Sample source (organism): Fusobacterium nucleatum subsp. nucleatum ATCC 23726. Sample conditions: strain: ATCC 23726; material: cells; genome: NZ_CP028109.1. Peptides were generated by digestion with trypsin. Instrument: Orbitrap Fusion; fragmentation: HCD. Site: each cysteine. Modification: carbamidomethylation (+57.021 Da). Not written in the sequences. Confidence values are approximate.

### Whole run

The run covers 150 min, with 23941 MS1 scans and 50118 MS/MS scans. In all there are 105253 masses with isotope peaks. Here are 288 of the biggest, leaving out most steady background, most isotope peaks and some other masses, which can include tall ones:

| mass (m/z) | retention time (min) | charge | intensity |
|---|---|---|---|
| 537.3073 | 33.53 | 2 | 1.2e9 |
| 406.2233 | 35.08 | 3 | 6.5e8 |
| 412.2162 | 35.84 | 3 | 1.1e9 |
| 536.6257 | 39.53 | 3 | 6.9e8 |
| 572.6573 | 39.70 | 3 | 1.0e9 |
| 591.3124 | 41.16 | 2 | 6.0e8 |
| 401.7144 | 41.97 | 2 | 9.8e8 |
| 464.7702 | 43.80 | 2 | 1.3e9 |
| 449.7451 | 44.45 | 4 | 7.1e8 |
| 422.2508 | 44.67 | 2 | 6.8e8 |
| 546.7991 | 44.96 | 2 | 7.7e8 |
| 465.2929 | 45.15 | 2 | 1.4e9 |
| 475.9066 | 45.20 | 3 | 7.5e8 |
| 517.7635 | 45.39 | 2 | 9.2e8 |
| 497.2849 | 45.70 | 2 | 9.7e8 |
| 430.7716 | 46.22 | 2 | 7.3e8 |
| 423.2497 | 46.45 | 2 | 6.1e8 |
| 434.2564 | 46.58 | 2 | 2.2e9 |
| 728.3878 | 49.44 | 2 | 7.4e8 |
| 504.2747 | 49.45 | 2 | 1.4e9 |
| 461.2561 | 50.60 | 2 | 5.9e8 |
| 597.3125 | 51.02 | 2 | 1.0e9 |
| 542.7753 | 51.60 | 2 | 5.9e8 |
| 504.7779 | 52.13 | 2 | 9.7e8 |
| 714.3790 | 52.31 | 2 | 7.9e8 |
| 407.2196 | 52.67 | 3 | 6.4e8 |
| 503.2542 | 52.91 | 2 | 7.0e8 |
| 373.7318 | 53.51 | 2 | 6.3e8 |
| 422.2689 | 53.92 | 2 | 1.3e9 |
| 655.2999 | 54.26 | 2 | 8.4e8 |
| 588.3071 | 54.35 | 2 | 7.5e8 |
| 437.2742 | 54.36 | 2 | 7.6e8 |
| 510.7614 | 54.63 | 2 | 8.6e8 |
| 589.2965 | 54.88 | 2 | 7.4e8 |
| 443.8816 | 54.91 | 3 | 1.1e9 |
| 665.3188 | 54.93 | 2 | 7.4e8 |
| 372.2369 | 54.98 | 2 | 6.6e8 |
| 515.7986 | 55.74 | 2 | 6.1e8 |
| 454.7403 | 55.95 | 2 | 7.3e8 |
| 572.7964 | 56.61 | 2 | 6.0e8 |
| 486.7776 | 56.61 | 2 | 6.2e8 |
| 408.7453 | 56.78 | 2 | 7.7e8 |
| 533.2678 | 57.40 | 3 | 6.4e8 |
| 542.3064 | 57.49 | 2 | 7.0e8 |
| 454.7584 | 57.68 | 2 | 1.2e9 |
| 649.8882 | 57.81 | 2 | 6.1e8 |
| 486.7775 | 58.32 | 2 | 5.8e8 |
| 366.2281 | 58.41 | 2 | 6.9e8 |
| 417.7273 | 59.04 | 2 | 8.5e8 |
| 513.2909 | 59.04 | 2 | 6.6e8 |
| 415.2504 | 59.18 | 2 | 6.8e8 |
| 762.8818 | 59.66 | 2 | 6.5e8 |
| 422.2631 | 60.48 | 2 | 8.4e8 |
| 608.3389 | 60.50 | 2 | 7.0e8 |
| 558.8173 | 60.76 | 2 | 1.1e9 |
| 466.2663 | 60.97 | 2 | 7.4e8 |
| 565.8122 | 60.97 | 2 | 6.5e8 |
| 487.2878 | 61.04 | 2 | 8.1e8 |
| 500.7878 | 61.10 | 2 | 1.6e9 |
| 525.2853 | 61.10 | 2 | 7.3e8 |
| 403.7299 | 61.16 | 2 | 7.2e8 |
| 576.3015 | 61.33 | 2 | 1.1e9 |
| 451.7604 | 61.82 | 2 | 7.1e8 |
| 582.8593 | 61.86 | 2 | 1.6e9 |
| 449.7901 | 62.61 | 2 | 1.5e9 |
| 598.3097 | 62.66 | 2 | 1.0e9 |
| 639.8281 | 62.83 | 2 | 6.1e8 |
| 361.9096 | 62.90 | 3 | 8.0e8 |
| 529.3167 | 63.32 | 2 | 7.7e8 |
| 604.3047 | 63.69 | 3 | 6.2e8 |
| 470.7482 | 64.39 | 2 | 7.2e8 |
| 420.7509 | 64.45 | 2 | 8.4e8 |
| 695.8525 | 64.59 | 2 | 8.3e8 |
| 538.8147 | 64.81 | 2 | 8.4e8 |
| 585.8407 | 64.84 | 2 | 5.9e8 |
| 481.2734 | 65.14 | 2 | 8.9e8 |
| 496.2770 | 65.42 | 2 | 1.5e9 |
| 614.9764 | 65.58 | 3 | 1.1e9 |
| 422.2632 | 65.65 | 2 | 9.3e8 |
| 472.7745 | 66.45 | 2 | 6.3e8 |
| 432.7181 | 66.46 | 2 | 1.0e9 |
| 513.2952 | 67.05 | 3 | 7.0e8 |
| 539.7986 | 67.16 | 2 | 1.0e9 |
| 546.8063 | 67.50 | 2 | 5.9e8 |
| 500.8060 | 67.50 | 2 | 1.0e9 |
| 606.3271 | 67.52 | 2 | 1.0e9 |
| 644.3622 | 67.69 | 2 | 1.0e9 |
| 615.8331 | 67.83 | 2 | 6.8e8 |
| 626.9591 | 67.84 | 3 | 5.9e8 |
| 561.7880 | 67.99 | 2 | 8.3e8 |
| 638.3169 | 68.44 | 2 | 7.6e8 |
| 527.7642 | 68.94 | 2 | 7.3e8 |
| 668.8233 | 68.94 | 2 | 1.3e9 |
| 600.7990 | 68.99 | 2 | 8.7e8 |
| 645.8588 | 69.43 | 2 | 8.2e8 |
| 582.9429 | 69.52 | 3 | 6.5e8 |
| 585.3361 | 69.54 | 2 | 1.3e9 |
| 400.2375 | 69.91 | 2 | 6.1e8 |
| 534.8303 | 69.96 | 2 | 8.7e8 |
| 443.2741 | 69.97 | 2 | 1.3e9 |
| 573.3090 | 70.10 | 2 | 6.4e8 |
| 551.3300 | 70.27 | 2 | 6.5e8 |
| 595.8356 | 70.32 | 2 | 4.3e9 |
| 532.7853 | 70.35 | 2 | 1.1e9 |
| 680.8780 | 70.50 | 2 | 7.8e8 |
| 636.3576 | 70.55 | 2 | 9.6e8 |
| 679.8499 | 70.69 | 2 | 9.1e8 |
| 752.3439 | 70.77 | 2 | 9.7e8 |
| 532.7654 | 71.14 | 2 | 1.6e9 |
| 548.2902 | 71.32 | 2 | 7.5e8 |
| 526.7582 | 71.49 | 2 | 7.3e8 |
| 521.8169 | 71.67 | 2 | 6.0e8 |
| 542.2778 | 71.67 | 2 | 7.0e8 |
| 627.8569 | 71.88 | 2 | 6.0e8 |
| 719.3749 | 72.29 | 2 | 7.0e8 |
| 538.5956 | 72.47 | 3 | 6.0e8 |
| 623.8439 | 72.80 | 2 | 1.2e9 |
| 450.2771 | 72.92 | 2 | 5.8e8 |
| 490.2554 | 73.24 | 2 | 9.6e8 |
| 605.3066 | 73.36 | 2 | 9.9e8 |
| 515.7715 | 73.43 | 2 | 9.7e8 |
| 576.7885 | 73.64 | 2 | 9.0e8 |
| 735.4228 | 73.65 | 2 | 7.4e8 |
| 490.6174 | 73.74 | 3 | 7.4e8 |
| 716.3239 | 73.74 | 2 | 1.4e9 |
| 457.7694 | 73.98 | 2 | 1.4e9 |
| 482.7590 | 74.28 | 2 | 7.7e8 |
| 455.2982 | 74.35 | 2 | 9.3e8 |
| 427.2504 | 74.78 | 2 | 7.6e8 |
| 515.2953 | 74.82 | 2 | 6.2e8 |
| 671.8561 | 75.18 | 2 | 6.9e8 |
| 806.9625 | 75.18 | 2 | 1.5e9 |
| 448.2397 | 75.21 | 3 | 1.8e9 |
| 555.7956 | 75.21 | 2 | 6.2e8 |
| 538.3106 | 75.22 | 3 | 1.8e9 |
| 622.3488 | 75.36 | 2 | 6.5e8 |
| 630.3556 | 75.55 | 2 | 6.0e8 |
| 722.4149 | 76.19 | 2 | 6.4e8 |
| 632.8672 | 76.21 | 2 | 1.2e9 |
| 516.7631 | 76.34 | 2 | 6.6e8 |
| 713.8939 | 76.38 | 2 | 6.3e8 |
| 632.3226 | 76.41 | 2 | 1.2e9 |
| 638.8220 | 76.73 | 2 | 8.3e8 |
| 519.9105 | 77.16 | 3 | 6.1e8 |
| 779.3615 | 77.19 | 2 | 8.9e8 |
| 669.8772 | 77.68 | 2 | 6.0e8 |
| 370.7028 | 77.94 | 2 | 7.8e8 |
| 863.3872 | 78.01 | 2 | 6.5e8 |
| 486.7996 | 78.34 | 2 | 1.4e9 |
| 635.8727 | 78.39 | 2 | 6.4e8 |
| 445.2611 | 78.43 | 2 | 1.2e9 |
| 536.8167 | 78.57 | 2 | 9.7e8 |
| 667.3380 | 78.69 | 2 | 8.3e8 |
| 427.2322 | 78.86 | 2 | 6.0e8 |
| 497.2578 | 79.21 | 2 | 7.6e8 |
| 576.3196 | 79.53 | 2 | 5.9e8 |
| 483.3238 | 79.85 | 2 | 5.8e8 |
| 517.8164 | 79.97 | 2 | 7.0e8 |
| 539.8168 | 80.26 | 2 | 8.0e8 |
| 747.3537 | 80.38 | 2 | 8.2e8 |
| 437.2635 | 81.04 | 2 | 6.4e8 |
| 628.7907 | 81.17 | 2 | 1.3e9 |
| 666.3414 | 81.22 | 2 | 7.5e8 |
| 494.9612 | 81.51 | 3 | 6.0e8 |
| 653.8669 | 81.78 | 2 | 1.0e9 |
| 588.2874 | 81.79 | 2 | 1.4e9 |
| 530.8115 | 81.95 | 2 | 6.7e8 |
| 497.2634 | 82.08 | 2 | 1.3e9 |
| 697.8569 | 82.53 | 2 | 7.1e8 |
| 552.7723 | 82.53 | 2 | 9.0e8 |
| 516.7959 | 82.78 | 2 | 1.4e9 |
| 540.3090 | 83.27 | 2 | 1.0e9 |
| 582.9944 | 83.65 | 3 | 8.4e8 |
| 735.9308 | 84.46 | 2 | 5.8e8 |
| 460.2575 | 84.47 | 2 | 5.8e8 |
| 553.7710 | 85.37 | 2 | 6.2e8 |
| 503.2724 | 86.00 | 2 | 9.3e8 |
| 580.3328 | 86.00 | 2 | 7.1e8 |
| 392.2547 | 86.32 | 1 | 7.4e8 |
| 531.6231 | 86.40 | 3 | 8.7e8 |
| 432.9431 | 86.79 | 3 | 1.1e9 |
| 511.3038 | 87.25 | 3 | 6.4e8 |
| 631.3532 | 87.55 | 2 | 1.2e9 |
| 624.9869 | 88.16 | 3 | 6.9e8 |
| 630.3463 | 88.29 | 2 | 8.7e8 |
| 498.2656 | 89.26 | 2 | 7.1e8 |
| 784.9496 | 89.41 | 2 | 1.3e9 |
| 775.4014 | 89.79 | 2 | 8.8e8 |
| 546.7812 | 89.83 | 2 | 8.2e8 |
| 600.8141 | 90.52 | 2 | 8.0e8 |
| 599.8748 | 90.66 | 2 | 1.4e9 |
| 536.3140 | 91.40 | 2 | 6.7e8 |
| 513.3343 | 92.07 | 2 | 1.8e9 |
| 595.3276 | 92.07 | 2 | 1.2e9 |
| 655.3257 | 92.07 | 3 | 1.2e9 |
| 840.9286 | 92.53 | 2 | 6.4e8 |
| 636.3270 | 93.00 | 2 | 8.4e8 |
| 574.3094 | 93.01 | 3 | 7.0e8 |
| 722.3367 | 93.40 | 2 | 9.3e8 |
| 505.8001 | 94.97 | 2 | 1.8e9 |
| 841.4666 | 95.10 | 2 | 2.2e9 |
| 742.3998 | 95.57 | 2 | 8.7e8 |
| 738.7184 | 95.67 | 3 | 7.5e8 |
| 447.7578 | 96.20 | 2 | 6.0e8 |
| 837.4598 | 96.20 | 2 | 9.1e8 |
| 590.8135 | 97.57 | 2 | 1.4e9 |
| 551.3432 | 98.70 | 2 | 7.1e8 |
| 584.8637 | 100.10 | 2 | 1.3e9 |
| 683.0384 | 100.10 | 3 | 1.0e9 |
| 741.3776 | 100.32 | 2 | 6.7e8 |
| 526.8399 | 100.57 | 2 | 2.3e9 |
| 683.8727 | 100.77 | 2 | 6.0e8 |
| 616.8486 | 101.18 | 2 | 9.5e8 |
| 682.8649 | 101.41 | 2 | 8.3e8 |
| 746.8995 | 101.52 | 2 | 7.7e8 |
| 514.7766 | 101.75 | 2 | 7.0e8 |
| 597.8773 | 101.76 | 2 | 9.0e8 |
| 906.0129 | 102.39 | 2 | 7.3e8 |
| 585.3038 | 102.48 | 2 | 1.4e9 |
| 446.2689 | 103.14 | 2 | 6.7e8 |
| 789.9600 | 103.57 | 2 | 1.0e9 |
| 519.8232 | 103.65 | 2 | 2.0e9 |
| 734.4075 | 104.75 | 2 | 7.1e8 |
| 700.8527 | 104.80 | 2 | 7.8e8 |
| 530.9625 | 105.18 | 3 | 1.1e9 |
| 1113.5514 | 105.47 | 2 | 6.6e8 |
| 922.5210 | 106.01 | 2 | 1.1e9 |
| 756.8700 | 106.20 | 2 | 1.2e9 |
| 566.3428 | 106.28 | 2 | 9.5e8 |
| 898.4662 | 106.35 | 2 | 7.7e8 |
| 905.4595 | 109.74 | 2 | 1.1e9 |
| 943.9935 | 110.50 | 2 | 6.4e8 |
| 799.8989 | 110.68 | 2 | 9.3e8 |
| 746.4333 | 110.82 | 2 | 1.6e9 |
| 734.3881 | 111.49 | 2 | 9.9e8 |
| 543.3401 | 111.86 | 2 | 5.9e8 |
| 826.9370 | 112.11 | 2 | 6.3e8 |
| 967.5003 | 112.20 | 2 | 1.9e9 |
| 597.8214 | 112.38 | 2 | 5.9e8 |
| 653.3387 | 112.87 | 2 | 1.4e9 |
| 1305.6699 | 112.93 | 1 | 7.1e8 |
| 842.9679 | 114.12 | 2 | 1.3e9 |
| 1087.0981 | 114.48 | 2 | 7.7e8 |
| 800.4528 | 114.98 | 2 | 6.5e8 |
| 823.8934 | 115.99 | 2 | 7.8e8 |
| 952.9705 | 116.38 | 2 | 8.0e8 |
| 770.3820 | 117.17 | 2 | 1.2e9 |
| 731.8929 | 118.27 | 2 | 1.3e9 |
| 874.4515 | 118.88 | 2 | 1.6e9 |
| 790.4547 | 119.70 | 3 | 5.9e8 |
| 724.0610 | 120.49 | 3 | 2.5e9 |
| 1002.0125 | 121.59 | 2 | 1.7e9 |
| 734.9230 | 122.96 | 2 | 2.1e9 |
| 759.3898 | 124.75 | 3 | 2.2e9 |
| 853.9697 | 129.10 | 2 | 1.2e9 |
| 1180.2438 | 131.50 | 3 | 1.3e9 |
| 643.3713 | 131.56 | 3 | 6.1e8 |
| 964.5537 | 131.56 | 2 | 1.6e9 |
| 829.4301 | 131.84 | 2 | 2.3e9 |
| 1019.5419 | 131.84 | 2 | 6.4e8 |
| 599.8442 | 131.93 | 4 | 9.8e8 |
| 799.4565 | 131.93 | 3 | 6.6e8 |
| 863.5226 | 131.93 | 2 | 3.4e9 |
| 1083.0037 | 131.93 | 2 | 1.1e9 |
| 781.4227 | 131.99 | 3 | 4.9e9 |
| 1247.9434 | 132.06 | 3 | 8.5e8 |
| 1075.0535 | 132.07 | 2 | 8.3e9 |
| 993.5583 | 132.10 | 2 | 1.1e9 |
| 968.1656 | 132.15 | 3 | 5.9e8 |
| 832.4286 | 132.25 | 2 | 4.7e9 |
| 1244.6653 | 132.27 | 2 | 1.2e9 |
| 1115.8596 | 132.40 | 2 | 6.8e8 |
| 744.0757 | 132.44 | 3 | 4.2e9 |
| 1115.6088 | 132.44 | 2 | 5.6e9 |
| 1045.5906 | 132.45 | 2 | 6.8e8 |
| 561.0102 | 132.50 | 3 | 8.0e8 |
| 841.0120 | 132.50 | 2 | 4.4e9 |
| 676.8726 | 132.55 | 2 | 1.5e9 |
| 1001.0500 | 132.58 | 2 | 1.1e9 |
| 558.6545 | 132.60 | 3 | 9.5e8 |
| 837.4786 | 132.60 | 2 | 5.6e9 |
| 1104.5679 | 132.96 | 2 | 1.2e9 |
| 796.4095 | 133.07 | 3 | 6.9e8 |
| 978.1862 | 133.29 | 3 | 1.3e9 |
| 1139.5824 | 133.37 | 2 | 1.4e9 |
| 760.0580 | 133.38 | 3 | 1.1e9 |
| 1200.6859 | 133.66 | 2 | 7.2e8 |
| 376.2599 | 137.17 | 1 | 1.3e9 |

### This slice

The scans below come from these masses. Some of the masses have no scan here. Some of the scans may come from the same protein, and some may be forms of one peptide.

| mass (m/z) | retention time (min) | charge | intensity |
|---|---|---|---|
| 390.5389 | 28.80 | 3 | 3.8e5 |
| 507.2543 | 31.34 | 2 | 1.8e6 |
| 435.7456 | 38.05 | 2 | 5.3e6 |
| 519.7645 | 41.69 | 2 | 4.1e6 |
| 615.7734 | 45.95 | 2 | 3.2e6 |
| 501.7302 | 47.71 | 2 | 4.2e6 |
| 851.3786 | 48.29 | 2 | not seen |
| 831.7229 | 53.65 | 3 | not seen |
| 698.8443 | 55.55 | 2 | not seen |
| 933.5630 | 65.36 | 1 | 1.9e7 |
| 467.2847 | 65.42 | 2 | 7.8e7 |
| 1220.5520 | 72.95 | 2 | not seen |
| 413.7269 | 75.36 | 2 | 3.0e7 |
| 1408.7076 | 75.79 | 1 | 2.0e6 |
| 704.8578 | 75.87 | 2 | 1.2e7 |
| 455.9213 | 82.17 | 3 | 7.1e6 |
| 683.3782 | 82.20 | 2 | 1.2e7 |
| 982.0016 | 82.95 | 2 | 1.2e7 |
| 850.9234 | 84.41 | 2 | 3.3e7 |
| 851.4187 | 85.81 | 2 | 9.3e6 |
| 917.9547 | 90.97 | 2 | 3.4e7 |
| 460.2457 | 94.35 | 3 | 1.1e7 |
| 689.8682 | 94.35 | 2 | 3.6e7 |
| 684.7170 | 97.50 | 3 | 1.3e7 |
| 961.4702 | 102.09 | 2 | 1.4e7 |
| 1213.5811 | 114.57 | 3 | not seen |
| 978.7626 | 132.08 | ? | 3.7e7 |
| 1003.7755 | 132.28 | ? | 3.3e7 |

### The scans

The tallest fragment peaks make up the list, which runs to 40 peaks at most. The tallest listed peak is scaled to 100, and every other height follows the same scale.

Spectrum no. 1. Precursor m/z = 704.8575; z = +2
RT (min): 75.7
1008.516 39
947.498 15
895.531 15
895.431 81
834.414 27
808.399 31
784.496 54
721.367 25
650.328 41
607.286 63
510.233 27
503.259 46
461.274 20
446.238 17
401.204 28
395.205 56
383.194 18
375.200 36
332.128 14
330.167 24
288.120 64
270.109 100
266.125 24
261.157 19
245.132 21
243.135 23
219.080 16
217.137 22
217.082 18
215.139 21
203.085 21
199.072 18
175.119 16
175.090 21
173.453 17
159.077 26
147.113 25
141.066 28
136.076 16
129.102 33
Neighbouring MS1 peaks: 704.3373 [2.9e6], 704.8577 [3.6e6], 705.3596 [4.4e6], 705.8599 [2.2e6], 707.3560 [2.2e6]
Fragment ions:
129.102: y1-18
141.066: b2-18
147.113: y1
159.077: b2
199.072: internal SE-18
215.139: internal EL-28
217.082: internal SE
243.135: internal EL
261.157: y2
270.109: b3-18
288.120: b3
330.167: internal SEL
375.200: y3
383.194: b4-18
401.204: b4
446.238: y4
503.259: y5
650.328: y6
721.367: y7
808.399: y8
895.431: y9
1008.516: y10
Suggested sequence: ASELLSSAFGANNK - 0.99
Source protein: Hep/Hag repeat protein (HMPREF0397_2100, D5RFW5)

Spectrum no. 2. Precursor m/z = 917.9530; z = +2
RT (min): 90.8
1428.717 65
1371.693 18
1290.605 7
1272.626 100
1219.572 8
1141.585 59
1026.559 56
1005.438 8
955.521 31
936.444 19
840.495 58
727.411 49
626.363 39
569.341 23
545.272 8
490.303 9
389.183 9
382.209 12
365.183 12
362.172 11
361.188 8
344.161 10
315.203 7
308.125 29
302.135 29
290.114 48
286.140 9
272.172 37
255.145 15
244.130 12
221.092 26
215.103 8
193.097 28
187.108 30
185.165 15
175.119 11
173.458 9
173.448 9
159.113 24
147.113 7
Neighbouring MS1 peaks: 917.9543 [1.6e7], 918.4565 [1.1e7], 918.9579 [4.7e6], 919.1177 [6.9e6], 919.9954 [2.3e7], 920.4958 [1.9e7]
Fragment ions:
175.119: y1
193.097: a2
221.092: b2
244.130: internal SVG
255.145: y2-17
272.172: y2
290.114: b3-18
308.125: b3
389.183: b4-18
545.272: b6-18
569.341: y5
626.363: y6
727.411: y7
840.495: y8
955.521: y9
1026.559: y10
1141.585: y11
1272.626: y12
1371.693: y13
1428.717: y14
Suggested sequence: GYSVGVMDADITGPSIPR - 0.99
Source protein: Iron-sulfur cluster carrier protein (HMPREF0397_1077, D5RCZ2)
Looks chimeric with: SVDVAAATLEEDDQELK, charge 2, m/z 916.94; its peaks: y1 147.113, b2 187.108, b3 302.135, y8 1005.438, y10 1219.572, y11 1290.605

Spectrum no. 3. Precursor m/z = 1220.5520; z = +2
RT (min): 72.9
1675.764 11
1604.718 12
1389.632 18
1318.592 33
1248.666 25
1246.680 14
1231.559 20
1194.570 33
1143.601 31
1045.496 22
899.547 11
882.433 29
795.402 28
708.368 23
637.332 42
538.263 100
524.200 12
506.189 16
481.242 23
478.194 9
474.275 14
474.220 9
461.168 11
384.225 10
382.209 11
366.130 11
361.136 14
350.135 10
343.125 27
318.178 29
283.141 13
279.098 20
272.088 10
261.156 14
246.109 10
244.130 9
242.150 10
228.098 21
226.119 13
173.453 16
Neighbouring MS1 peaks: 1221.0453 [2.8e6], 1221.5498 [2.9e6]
Fragment ions:
228.098: internal SSA-18
242.150: internal ALG
244.130: y2-17
246.109: internal SSA
261.156: y2
279.098: b2
318.178: y3
350.135: internal GEY
361.136: internal DSSA
366.130: b3
481.242: y4
506.189: b5-18
524.200: b5
538.263: y5
637.332: y6
708.368: y7
795.402: y8
882.433: y9
1045.496: y10
1231.559: y12
1318.592: y13
1389.632: y14
1604.718: y16
1675.764: y17
Suggested sequence: YDSSALGAANTASGEYSSAVGYGNK - 0.99
Source protein: Hep/Hag repeat protein (HMPREF0397_2100, D5RFW5)

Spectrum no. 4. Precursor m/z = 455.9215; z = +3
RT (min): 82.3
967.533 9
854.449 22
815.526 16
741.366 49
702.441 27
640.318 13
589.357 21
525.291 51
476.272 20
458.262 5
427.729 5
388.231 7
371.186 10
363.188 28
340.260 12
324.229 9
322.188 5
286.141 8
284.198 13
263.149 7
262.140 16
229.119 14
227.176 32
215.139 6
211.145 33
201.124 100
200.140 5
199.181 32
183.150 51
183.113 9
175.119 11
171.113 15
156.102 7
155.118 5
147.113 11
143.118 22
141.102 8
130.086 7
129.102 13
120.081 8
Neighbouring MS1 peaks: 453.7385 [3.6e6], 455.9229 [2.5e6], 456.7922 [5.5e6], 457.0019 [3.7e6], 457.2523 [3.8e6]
Fragment ions:
143.118: internal LG-28
171.113: internal LG
175.119: y1
199.181: internal IL-28
201.124: a2
215.139: internal IT
227.176: internal IL
229.119: b2
263.149: y4^2
284.198: internal LGI
286.141: b3
340.260: internal ILI
371.186: y6^2
388.231: y3
427.729: y7^2
525.291: y4
640.318: y5
741.366: y6
854.449: y7
967.533: y8
Suggested sequence: DLGILITDHNVR - 0.99
Source protein: ABC transporter, ATP-binding protein (HMPREF0397_0631, D5RBP6)

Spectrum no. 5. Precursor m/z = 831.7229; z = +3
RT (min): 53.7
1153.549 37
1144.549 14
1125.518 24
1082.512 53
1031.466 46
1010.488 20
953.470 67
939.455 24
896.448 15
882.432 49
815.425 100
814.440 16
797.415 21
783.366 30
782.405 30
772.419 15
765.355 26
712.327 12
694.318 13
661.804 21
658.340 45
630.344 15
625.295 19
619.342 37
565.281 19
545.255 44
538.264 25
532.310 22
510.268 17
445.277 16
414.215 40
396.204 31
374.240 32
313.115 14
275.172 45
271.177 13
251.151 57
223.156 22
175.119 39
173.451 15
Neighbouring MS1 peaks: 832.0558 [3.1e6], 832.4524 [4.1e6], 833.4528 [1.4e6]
Fragment ions:
223.156: internal LH-28
251.151: internal LH
275.172: y3
374.240: y4
445.277: y5
510.268: a5
532.310: y6
538.264: b5
619.342: y7
625.295: b6
661.804: b14-18^2
694.318: b7-18
712.327: b7
765.355: b8-18
782.405: y8
783.366: b8
882.432: b9
896.448: y9
939.455: b10
953.470: y10
1010.488: b11
1082.512: y11
1125.518: b12
1153.549: y12
Suggested sequence: ASELHSSAVGADNTAEGNYSSAVGAK - 0.99
Source protein: Hep/Hag repeat protein (HMPREF0397_2100, D5RFW5)

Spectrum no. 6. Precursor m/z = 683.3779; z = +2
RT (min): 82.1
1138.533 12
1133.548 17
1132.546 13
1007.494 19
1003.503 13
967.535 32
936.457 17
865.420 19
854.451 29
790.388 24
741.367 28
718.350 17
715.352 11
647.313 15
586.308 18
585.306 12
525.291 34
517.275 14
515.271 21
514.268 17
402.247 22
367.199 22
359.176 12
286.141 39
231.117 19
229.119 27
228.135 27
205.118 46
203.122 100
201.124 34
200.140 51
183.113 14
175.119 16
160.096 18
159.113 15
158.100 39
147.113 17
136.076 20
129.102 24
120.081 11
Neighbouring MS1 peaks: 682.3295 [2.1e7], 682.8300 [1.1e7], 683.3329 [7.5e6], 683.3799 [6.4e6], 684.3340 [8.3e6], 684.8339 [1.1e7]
The same neutral mass as scan 4, at another charge and at about the same time. The peaks in common include that scan's b2, b3, y1, y4, y6, y7 and y8.
Fragment ions:
175.119: y1
201.124: a2
229.119: b2
286.141: b3
525.291: y4
741.367: y6
854.451: y7
967.535: y8
Suggested sequence: DLGILITDHNVR - 0.99
Source protein: ABC transporter, ATP-binding protein (HMPREF0397_0631, D5RBP6)

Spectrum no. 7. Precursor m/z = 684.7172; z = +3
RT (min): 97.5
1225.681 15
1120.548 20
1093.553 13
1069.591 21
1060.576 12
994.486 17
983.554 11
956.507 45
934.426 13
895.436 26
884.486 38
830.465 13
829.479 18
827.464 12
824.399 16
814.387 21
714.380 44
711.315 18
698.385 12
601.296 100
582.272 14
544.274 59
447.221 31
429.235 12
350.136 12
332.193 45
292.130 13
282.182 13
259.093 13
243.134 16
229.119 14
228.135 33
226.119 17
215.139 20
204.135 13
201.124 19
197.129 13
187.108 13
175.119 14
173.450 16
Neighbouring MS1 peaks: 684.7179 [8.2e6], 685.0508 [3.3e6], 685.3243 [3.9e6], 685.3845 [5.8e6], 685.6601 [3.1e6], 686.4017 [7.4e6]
Fragment ions:
187.108: b2
201.124: internal SL
204.135: y2
215.139: internal LE-28
229.119: internal EV
243.134: internal LE
282.182: b3-18
332.193: y4
429.235: b4
447.221: y5
544.274: y6
601.296: y7
714.380: y8
827.464: b8
884.486: y10
956.507: b9
983.554: y11
1069.591: b10
1225.681: b12
Suggested sequence: VSLEVNKGEIVGLLGPN(+0.98)GAGK - 0.99
Source protein: ABC transporter, ATP-binding protein (HMPREF0397_0631, D5RBP6)

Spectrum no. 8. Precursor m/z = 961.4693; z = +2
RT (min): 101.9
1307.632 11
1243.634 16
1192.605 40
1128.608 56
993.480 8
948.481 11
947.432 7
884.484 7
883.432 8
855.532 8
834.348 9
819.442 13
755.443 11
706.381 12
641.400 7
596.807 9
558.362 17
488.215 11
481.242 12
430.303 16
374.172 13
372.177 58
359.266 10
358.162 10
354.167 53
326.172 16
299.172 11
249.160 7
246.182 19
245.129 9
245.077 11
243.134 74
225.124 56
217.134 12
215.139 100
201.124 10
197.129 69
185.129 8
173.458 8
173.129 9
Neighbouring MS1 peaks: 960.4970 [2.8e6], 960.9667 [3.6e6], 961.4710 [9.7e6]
Fragment ions: nothing assigned
Suggested sequence: unknown
Some peaks fit a peptide that may have been co-isolated: EIELEDPFENM(+15.99)GAALVK, charge 2, m/z 960.97; its peaks: b2 243.134, y2 246.182, y3 359.266, b3 372.177, y4 430.303, y6 558.362, y8 819.442, y9 948.481, y11 1192.605, y12 1307.632

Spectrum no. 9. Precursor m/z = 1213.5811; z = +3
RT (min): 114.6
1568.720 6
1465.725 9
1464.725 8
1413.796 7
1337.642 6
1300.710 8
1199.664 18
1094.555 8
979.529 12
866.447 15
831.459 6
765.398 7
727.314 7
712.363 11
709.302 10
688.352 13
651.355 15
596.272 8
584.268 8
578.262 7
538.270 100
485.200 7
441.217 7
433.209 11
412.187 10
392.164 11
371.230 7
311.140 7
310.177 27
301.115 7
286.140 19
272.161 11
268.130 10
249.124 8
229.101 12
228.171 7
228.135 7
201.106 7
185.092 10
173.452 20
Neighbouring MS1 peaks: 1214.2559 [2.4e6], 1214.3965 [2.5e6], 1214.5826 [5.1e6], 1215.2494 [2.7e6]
Fragment ions:
185.092: b2-18
201.106: internal PM-28
228.135: internal QV
228.171: internal VK
229.101: internal PM
249.124: internal TF
272.161: internal ITG
286.140: b3-18
310.177: y2
311.140: internal FY
371.230: internal TGIV
392.164: internal PMY
412.187: internal TFY
433.209: b4-18
441.217: y3
485.200: internal PDSGQ
538.270: y4
584.268: internal PDSGQV
596.272: b5-18
651.355: y5
727.314: b6-18
765.398: y6
866.447: y7
979.529: y8
1094.555: y9
1337.642: y11
1568.720: y13
Suggested sequence: TTTFYMITGIVKPDSGQVMCADQDITNLPMYK - 0.90
Source protein: ABC transporter, ATP-binding protein (HMPREF0397_0631, D5RBP6)

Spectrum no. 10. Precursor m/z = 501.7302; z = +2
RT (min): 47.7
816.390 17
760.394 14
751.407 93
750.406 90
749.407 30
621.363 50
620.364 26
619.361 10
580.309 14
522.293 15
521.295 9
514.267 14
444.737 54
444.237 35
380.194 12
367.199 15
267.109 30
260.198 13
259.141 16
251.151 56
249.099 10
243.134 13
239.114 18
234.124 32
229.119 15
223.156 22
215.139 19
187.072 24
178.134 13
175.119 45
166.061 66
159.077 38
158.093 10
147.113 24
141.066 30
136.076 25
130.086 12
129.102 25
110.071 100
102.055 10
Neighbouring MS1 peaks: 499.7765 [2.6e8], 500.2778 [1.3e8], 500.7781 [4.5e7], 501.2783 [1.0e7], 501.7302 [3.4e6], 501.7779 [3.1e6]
Fragment ions:
102.055: imm(E)
129.102: y1-18
130.086: y1-17
136.076: imm(Y)
147.113: y1
159.077: a2
187.072: b2
367.199: y3
514.267: y4
816.390: y8
Suggested sequence: GEGSSAFGYK - 0.99
Source protein: Hep/Hag repeat protein (HMPREF0397_2100, D5RFW5)

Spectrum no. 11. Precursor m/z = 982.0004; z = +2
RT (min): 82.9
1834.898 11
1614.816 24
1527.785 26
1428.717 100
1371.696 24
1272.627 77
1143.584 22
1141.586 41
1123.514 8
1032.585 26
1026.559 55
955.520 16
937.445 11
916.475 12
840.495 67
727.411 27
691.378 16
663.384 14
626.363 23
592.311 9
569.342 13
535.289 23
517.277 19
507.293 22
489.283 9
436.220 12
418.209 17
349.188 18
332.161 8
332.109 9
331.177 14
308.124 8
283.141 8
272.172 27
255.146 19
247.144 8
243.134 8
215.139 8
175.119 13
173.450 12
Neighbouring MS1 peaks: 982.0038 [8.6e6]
Relative to scan 2, this peptide measures about 128.09 Da heavier. Recurring here: scan 2's y7, y8, y9, y10, y11, y12, y13 and y14. Moved by the same mass: scan 2's b2 to 349.188 (b3 here), b3 to 436.220 (b4 here).
Fragment ions:
175.119: y1
215.139: internal IT
255.146: y2-17
272.172: y2
308.124: internal GYS
331.177: b3-18
332.161: b3-17
349.188: b3
418.209: b4-18
436.220: b4
507.293: a5
517.277: b5-18
535.289: b5
569.342: y5
592.311: b6
626.363: y6
663.384: a7
691.378: b7
727.411: y7
840.495: y8
937.445: b9
955.520: y9
1026.559: y10
1123.514: b11
1141.586: y11
1272.627: y12
1371.696: y13
1428.717: y14
1527.785: y15
1614.816: y16
1834.898: y18
Suggested sequence: KGYSVGVMDADITGPSIPR - 0.99
Source protein: Iron-sulfur cluster carrier protein (HMPREF0397_1077, D5RCZ2)

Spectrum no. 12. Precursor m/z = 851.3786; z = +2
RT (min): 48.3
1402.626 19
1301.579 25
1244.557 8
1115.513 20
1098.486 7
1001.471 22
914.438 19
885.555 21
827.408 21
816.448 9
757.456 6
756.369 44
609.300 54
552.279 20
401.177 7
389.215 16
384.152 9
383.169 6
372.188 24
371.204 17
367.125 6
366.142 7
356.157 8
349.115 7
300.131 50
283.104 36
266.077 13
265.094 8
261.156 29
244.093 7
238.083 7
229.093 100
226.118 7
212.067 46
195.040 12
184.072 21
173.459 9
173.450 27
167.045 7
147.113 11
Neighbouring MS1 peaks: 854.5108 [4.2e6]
Fragment ions:
147.113: y1
212.067: b2-17
229.093: b2
244.093: internal EN
261.156: y2
283.104: b3-17
300.131: b3
371.204: y3-18
372.188: y3-17
383.169: b4-18
384.152: b4-17
389.215: y3
401.177: b4
552.279: y4
609.300: y5
756.369: y6
827.408: y7
914.438: y8
1001.471: y9
1098.486: y10-17
1115.513: y10
1244.557: y11
1301.579: y12
1402.626: y13
Suggested sequence: NNATGENSSAFGYQNK - 0.99
Source protein: Hep/Hag repeat protein (HMPREF0397_2100, D5RFW5)

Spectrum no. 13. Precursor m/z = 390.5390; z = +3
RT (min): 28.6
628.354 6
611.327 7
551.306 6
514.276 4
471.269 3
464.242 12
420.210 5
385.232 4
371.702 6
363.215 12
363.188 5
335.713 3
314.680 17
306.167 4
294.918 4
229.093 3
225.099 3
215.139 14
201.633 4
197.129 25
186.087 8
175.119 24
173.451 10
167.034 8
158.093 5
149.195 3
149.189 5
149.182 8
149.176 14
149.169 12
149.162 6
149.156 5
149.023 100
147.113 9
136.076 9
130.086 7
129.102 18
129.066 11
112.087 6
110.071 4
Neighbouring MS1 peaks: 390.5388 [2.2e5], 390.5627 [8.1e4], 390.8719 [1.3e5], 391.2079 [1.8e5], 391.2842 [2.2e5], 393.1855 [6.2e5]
Fragment ions:
112.087: imm(R-17)
158.093: y1-17
175.119: y1
201.633: y3^2
215.139: a2
306.167: y5-17^2
314.680: y5^2
363.188: y6-17^2
371.702: y6^2
385.232: y3-17
420.210: y7-17^2
464.242: y8^2
514.276: y4-17
611.327: y5-17
628.354: y5
Suggested sequence: EIANNPEARR - 0.99
Source protein: ABC transporter, ATP-binding protein (HMPREF0397_0631, D5RBP6)

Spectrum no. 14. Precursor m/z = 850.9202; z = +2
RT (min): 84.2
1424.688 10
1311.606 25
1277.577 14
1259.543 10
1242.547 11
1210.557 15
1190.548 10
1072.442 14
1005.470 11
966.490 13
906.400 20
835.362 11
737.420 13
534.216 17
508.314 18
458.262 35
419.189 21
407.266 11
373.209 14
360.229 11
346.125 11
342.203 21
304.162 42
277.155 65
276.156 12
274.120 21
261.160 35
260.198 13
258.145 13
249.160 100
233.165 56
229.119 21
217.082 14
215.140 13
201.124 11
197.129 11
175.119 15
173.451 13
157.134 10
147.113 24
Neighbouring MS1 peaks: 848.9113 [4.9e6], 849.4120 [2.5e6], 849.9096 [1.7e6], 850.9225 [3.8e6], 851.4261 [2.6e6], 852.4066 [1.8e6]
Fragment ions:
147.113: y1
249.160: a2
260.198: y2
277.155: b2
346.125: internal TDE
407.266: y3
508.314: y4
737.420: y6
966.490: y8
1210.557: y10
1311.606: y11
1424.688: y12
Suggested sequence: IYLTDENDTQTFLK - 0.99
Source protein: Iron-sulfur cluster carrier protein (HMPREF0397_1077, D5RCZ2)

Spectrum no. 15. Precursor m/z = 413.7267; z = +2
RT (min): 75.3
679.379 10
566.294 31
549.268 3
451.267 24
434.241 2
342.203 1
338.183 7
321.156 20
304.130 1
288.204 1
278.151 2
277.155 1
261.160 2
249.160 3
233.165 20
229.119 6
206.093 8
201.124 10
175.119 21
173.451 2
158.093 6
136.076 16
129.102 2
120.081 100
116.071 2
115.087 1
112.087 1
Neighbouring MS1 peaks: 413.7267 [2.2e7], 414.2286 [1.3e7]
Fragment ions: nothing assigned
Suggested sequence: no peptide assigned

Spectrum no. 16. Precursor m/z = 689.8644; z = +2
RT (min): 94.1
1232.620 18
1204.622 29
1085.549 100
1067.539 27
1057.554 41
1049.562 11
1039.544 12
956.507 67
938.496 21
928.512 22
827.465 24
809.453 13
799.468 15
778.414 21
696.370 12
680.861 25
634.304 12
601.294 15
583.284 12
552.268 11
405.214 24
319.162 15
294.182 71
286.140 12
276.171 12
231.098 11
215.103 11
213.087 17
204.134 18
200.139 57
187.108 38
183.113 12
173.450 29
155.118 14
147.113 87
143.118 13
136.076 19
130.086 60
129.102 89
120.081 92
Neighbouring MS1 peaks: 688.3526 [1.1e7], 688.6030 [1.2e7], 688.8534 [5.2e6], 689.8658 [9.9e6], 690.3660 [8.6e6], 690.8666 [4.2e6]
Fragment ions:
120.081: imm(F)
129.102: y1-18
130.086: y1-17
147.113: y1
187.108: internal VD-28
213.087: b2-18
215.103: internal VD
231.098: b2
276.171: y2-18
294.182: y2
405.214: y3-18
552.268: y4
583.284: b5-18
601.294: b5
680.861: precursor-18^2
696.370: b6-18
799.468: a7
809.453: b7-18
827.465: b7
928.512: a8
938.496: b8-18
956.507: b8
1049.562: y8
1057.554: a9
1067.539: b9-18
1085.549: b9
1204.622: a10
1232.620: b10
Suggested sequence: ETVDRLLEEFK - 0.99
Source protein: ABC transporter, ATP-binding protein (HMPREF0397_0631, D5RBP6)

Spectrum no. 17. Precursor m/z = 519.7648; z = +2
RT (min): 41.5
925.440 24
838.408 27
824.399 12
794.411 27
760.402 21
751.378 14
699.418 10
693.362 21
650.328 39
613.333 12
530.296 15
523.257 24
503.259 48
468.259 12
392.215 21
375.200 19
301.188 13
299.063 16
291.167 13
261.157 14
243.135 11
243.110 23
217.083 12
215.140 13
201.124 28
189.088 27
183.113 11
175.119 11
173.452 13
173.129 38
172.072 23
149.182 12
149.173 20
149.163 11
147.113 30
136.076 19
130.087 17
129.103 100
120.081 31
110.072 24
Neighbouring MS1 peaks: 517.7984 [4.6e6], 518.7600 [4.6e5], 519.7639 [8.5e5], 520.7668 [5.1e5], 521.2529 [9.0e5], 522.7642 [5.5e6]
Fragment ions:
120.081: imm(F)
129.103: y1-18
130.087: y1-17
147.113: y1
173.129: a2
183.113: b2-18
201.124: b2
243.110: internal GAN
261.157: y2
375.200: y3
503.259: y5
650.328: y6
751.378: y7
838.408: y8
925.440: y9
Suggested sequence: LSSTFGANNK - 0.99
Source protein: Hep/Hag repeat protein (HMPREF0397_2100, D5RFW5)

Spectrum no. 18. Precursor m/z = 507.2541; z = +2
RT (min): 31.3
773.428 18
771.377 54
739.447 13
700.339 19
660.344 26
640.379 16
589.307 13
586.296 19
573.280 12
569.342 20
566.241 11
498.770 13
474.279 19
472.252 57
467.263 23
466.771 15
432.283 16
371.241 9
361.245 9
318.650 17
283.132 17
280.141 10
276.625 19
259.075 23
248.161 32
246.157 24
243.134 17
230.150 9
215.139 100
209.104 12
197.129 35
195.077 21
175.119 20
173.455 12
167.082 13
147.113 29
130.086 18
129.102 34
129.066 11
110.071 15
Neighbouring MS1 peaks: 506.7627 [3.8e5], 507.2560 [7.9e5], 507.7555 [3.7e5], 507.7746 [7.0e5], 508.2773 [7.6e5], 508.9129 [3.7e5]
Fragment ions:
175.119: y1
215.139: a2
243.134: b2
246.157: y2
472.252: y4
586.296: y5
700.339: y6
771.377: y7
Suggested sequence: EIANNPEAR - 0.99
Source protein: ABC transporter, ATP-binding protein (HMPREF0397_0631, D5RBP6)
Looks chimeric with: QM(+15.99)VAHALTK, charge 2, m/z 507.77; its peaks: y1 147.113, y2 248.161, y3 361.245, y4 432.283, y5 569.342, y6 640.379, y7 739.447

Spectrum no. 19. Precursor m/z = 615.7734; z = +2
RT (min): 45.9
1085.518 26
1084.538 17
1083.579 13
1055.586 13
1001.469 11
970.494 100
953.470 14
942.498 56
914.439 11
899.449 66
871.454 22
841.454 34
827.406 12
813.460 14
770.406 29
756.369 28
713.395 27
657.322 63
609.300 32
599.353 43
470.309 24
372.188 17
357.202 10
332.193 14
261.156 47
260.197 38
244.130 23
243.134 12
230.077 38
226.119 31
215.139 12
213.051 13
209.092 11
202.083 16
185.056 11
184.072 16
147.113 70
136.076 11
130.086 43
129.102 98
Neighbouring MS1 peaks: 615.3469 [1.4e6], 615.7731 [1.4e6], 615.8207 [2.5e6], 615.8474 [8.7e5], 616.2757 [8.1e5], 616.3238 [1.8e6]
Fragment ions:
129.102: y1-18
130.086: y1-17
136.076: imm(Y)
147.113: y1
202.083: a2
213.051: b2-17
230.077: b2
244.130: y2-17
261.156: y2
372.188: y3-17
609.300: y5
756.369: y6
827.406: y7
914.439: y8
1001.469: y9
Suggested sequence: NDSSAFGYQNK - 0.99
Source protein: Hep/Hag repeat protein (HMPREF0397_2100, D5RFW5)
Looks chimeric with: RLTVENQELK, charge 2, m/z 615.35; its peaks: y2 260.197, b4 470.309, b5 599.353, b6 713.395, b7 841.454, b8 970.494, b9 1083.579

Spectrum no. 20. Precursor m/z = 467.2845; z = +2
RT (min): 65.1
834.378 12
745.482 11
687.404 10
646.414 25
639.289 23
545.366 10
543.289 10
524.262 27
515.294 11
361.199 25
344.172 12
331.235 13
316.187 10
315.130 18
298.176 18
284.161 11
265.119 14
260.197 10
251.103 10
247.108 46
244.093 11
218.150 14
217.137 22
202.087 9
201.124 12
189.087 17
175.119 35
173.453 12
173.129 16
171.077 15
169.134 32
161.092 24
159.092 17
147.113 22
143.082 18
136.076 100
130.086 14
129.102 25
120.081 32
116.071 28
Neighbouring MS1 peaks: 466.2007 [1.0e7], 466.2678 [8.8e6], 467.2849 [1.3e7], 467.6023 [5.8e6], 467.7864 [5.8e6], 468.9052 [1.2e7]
Fragment ions:
129.102: y1-18
130.086: y1-17
147.113: y1
161.092: a2
171.077: b2-18
189.087: b2
201.124: y2-17
218.150: y2
298.176: internal TTL-18
316.187: internal TTL
331.235: y3
545.366: y5
646.414: y6
745.482: y7
Suggested sequence: STVTTLLAK - 0.99
Source protein: Iron-sulfur cluster carrier protein (HMPREF0397_1077, D5RCZ2)

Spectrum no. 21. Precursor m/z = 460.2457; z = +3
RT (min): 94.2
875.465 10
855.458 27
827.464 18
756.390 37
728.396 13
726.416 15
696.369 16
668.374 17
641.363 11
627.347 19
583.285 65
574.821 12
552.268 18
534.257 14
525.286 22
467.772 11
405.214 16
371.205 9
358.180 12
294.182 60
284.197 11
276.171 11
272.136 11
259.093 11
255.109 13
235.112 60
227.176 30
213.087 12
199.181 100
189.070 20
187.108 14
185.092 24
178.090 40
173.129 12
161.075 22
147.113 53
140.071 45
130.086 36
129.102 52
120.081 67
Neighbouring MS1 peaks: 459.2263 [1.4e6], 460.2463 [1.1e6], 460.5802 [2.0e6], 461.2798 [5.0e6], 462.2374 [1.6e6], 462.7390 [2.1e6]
The same neutral mass as scan 16, at another charge and at about the same time. The peaks in common include scan 16's b7, y1, y2 and y4.
Fragment ions:
120.081: imm(F)
129.102: y1-18
130.086: y1-17
147.113: y1
213.087: b2-18
276.171: y2-18
294.182: y2
371.205: internal VDR
405.214: y3-18
467.772: y7^2
525.286: y8^2
534.257: y4-18
552.268: y4
574.821: y9^2
583.285: b5-18
696.369: b6-18
827.464: b7
Suggested sequence: ETVDRLLEEFK - 0.99
Source protein: ABC transporter, ATP-binding protein (HMPREF0397_0631, D5RBP6)

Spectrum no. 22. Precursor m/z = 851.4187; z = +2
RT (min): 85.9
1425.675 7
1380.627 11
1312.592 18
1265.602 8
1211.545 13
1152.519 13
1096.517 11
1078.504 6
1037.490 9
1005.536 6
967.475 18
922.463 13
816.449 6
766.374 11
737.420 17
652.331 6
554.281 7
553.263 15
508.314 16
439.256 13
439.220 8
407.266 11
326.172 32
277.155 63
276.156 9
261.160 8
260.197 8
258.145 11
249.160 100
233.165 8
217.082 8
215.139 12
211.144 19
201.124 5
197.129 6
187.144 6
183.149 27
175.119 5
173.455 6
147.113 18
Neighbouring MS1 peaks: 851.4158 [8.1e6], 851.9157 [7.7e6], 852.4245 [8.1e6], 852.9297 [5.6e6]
Against scan 14, the neutral mass is about 1.00 Da heavier. Recurring here: scan 14's b2, y1, y2, y3, y4 and y6. Moved by the same mass: that scan's y8 to 967.475, y10 to 1211.545, y11 to 1312.592, y12 to 1425.675.
Fragment ions:
147.113: y1
187.144: internal LT-28
197.129: internal LT-18
215.139: internal LT
217.082: internal TD
233.165: internal FL-28
249.160: a2
260.197: y2
261.160: internal FL
277.155: b2
407.266: y3
508.314: y4
737.420: y6
967.475: y8
1078.504: y9-18
1096.517: y9
1211.545: y10
1312.592: y11
1425.675: y12
Suggested sequence: IYLTDEN(+0.98)DTQTFLK - 0.95
Source protein: Iron-sulfur cluster carrier protein (HMPREF0397_1077, D5RCZ2)

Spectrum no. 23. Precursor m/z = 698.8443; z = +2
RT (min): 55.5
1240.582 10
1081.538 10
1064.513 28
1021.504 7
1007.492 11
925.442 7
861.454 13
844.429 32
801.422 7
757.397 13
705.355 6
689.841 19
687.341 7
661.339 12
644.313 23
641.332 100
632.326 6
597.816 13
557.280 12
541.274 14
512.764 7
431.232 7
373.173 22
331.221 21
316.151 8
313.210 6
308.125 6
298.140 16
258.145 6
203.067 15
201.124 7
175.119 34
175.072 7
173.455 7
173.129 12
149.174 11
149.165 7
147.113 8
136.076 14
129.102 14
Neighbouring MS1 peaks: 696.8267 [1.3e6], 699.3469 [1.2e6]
Fragment ions:
136.076: imm(Y)
173.129: internal SL-28
175.072: a2
175.119: y1
201.124: internal SL
203.067: b2
258.145: internal SLG
298.140: b3-18
308.125: internal GYS
313.210: y2-18
316.151: b3
331.221: y2
373.173: b4
431.232: y8^2
512.764: y9^2
541.274: y10^2
557.280: y5-17
597.816: y11^2
632.326: y12-18^2
641.332: y12^2
644.313: y6-17
661.339: y6
689.841: precursor-18^2
757.397: y7-17
844.429: y8-17
861.454: y8
1007.492: y9-17
1064.513: y10-17
1081.538: y10
Suggested sequence: DSLGYSLSGGERR - 0.99
Source protein: ABC transporter, ATP-binding protein (HMPREF0397_0631, D5RBP6)

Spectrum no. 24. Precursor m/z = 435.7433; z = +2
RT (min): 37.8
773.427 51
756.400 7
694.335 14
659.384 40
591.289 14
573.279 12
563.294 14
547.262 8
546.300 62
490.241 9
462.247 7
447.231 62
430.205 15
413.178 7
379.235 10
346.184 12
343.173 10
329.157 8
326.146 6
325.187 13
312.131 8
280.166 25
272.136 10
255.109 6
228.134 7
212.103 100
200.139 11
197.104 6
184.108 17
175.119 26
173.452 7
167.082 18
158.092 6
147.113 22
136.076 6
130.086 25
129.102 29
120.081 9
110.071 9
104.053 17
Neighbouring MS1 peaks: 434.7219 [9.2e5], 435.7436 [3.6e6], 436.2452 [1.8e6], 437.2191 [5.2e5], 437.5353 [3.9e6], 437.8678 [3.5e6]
Fragment ions:
158.092: y1-17
175.119: y1
184.108: a2
200.139: internal NI-28
212.103: b2
228.134: internal NI
272.136: y2-17
325.187: b3
329.157: y3-17
346.184: y3
430.205: y4-17
447.231: y4
546.300: y5
659.384: y6
756.400: y7-17
773.427: y7
Suggested sequence: PNIVTGNR - 0.99
Source protein: Hep/Hag repeat protein (HMPREF0397_2100, D5RFW5)

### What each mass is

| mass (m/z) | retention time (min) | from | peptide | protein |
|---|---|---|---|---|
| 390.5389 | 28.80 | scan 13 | EIANNPEARR | ABC transporter, ATP-binding protein (D5RBP6) |
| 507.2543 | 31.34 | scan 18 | EIANNPEAR | ABC transporter, ATP-binding protein (D5RBP6) |
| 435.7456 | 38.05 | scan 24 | PNIVTGNR | Hep/Hag repeat protein (D5RFW5) |
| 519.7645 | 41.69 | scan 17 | LSSTFGANNK | Hep/Hag repeat protein (D5RFW5) |
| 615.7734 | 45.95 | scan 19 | NDSSAFGYQNK | Hep/Hag repeat protein (D5RFW5) |
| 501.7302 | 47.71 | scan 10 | GEGSSAFGYK | Hep/Hag repeat protein (D5RFW5) |
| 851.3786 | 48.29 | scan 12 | NNATGENSSAFGYQNK | Hep/Hag repeat protein (D5RFW5) |
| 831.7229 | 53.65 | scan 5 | ASELHSSAVGADNTAEGNYSSAVGAK | Hep/Hag repeat protein (D5RFW5) |
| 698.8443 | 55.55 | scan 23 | DSLGYSLSGGERR | ABC transporter, ATP-binding protein (D5RBP6) |
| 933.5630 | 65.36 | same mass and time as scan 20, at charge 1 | STVTTLLAK | Iron-sulfur cluster carrier protein (D5RCZ2) |
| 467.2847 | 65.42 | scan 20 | STVTTLLAK | Iron-sulfur cluster carrier protein (D5RCZ2) |
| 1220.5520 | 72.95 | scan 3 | YDSSALGAANTASGEYSSAVGYGNK | Hep/Hag repeat protein (D5RFW5) |
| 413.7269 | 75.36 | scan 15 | unlabelled | - |
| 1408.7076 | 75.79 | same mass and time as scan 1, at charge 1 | ASELLSSAFGANNK | Hep/Hag repeat protein (D5RFW5) |
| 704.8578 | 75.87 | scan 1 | ASELLSSAFGANNK | Hep/Hag repeat protein (D5RFW5) |
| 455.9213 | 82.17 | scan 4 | DLGILITDHNVR | ABC transporter, ATP-binding protein (D5RBP6) |
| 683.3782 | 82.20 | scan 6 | DLGILITDHNVR | ABC transporter, ATP-binding protein (D5RBP6) |
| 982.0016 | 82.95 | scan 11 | KGYSVGVMDADITGPSIPR | Iron-sulfur cluster carrier protein (D5RCZ2) |
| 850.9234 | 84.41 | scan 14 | IYLTDENDTQTFLK | Iron-sulfur cluster carrier protein (D5RCZ2) |
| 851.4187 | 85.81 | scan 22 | IYLTDEN(+0.98)DTQTFLK | Iron-sulfur cluster carrier protein (D5RCZ2) |
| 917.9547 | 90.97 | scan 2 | GYSVGVMDADITGPSIPR | Iron-sulfur cluster carrier protein (D5RCZ2) |
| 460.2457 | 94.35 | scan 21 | ETVDRLLEEFK | ABC transporter, ATP-binding protein (D5RBP6) |
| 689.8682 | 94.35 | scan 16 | ETVDRLLEEFK | ABC transporter, ATP-binding protein (D5RBP6) |
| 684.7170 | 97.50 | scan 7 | VSLEVNKGEIVGLLGPN(+0.98)GAGK | ABC transporter, ATP-binding protein (D5RBP6) |
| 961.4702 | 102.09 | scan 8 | unlabelled | - |
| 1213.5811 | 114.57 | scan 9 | TTTFYMITGIVKPDSGQVMCADQDITNLPMYK | ABC transporter, ATP-binding protein (D5RBP6) |
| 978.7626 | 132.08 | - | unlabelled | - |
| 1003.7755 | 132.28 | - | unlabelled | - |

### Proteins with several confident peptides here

- Scans 1, 3, 5, 10, 12, 17, 19 and 24: 8 peptides of Hep/Hag repeat protein (HMPREF0397_2100, D5RFW5). These scans cover residues 63-113, 130-143, 162-171, 217-227, 282-297, 482-491 and 505-512 of its 610 residues.
- Scans 2, 11, 14, 20 and 22: 4 peptides of Iron-sulfur cluster carrier protein (HMPREF0397_1077, D5RCZ2). These scans cover residues 31-39, 44-62 and 199-212 of its 257 residues.
- Scans 4, 6, 7, 9, 13, 16, 18, 21 and 23: 7 peptides of ABC transporter, ATP-binding protein (HMPREF0397_0631, D5RBP6). These scans cover residues 22-74, 115-125, 131-143, 186-197 and 222-231 of its 241 residues.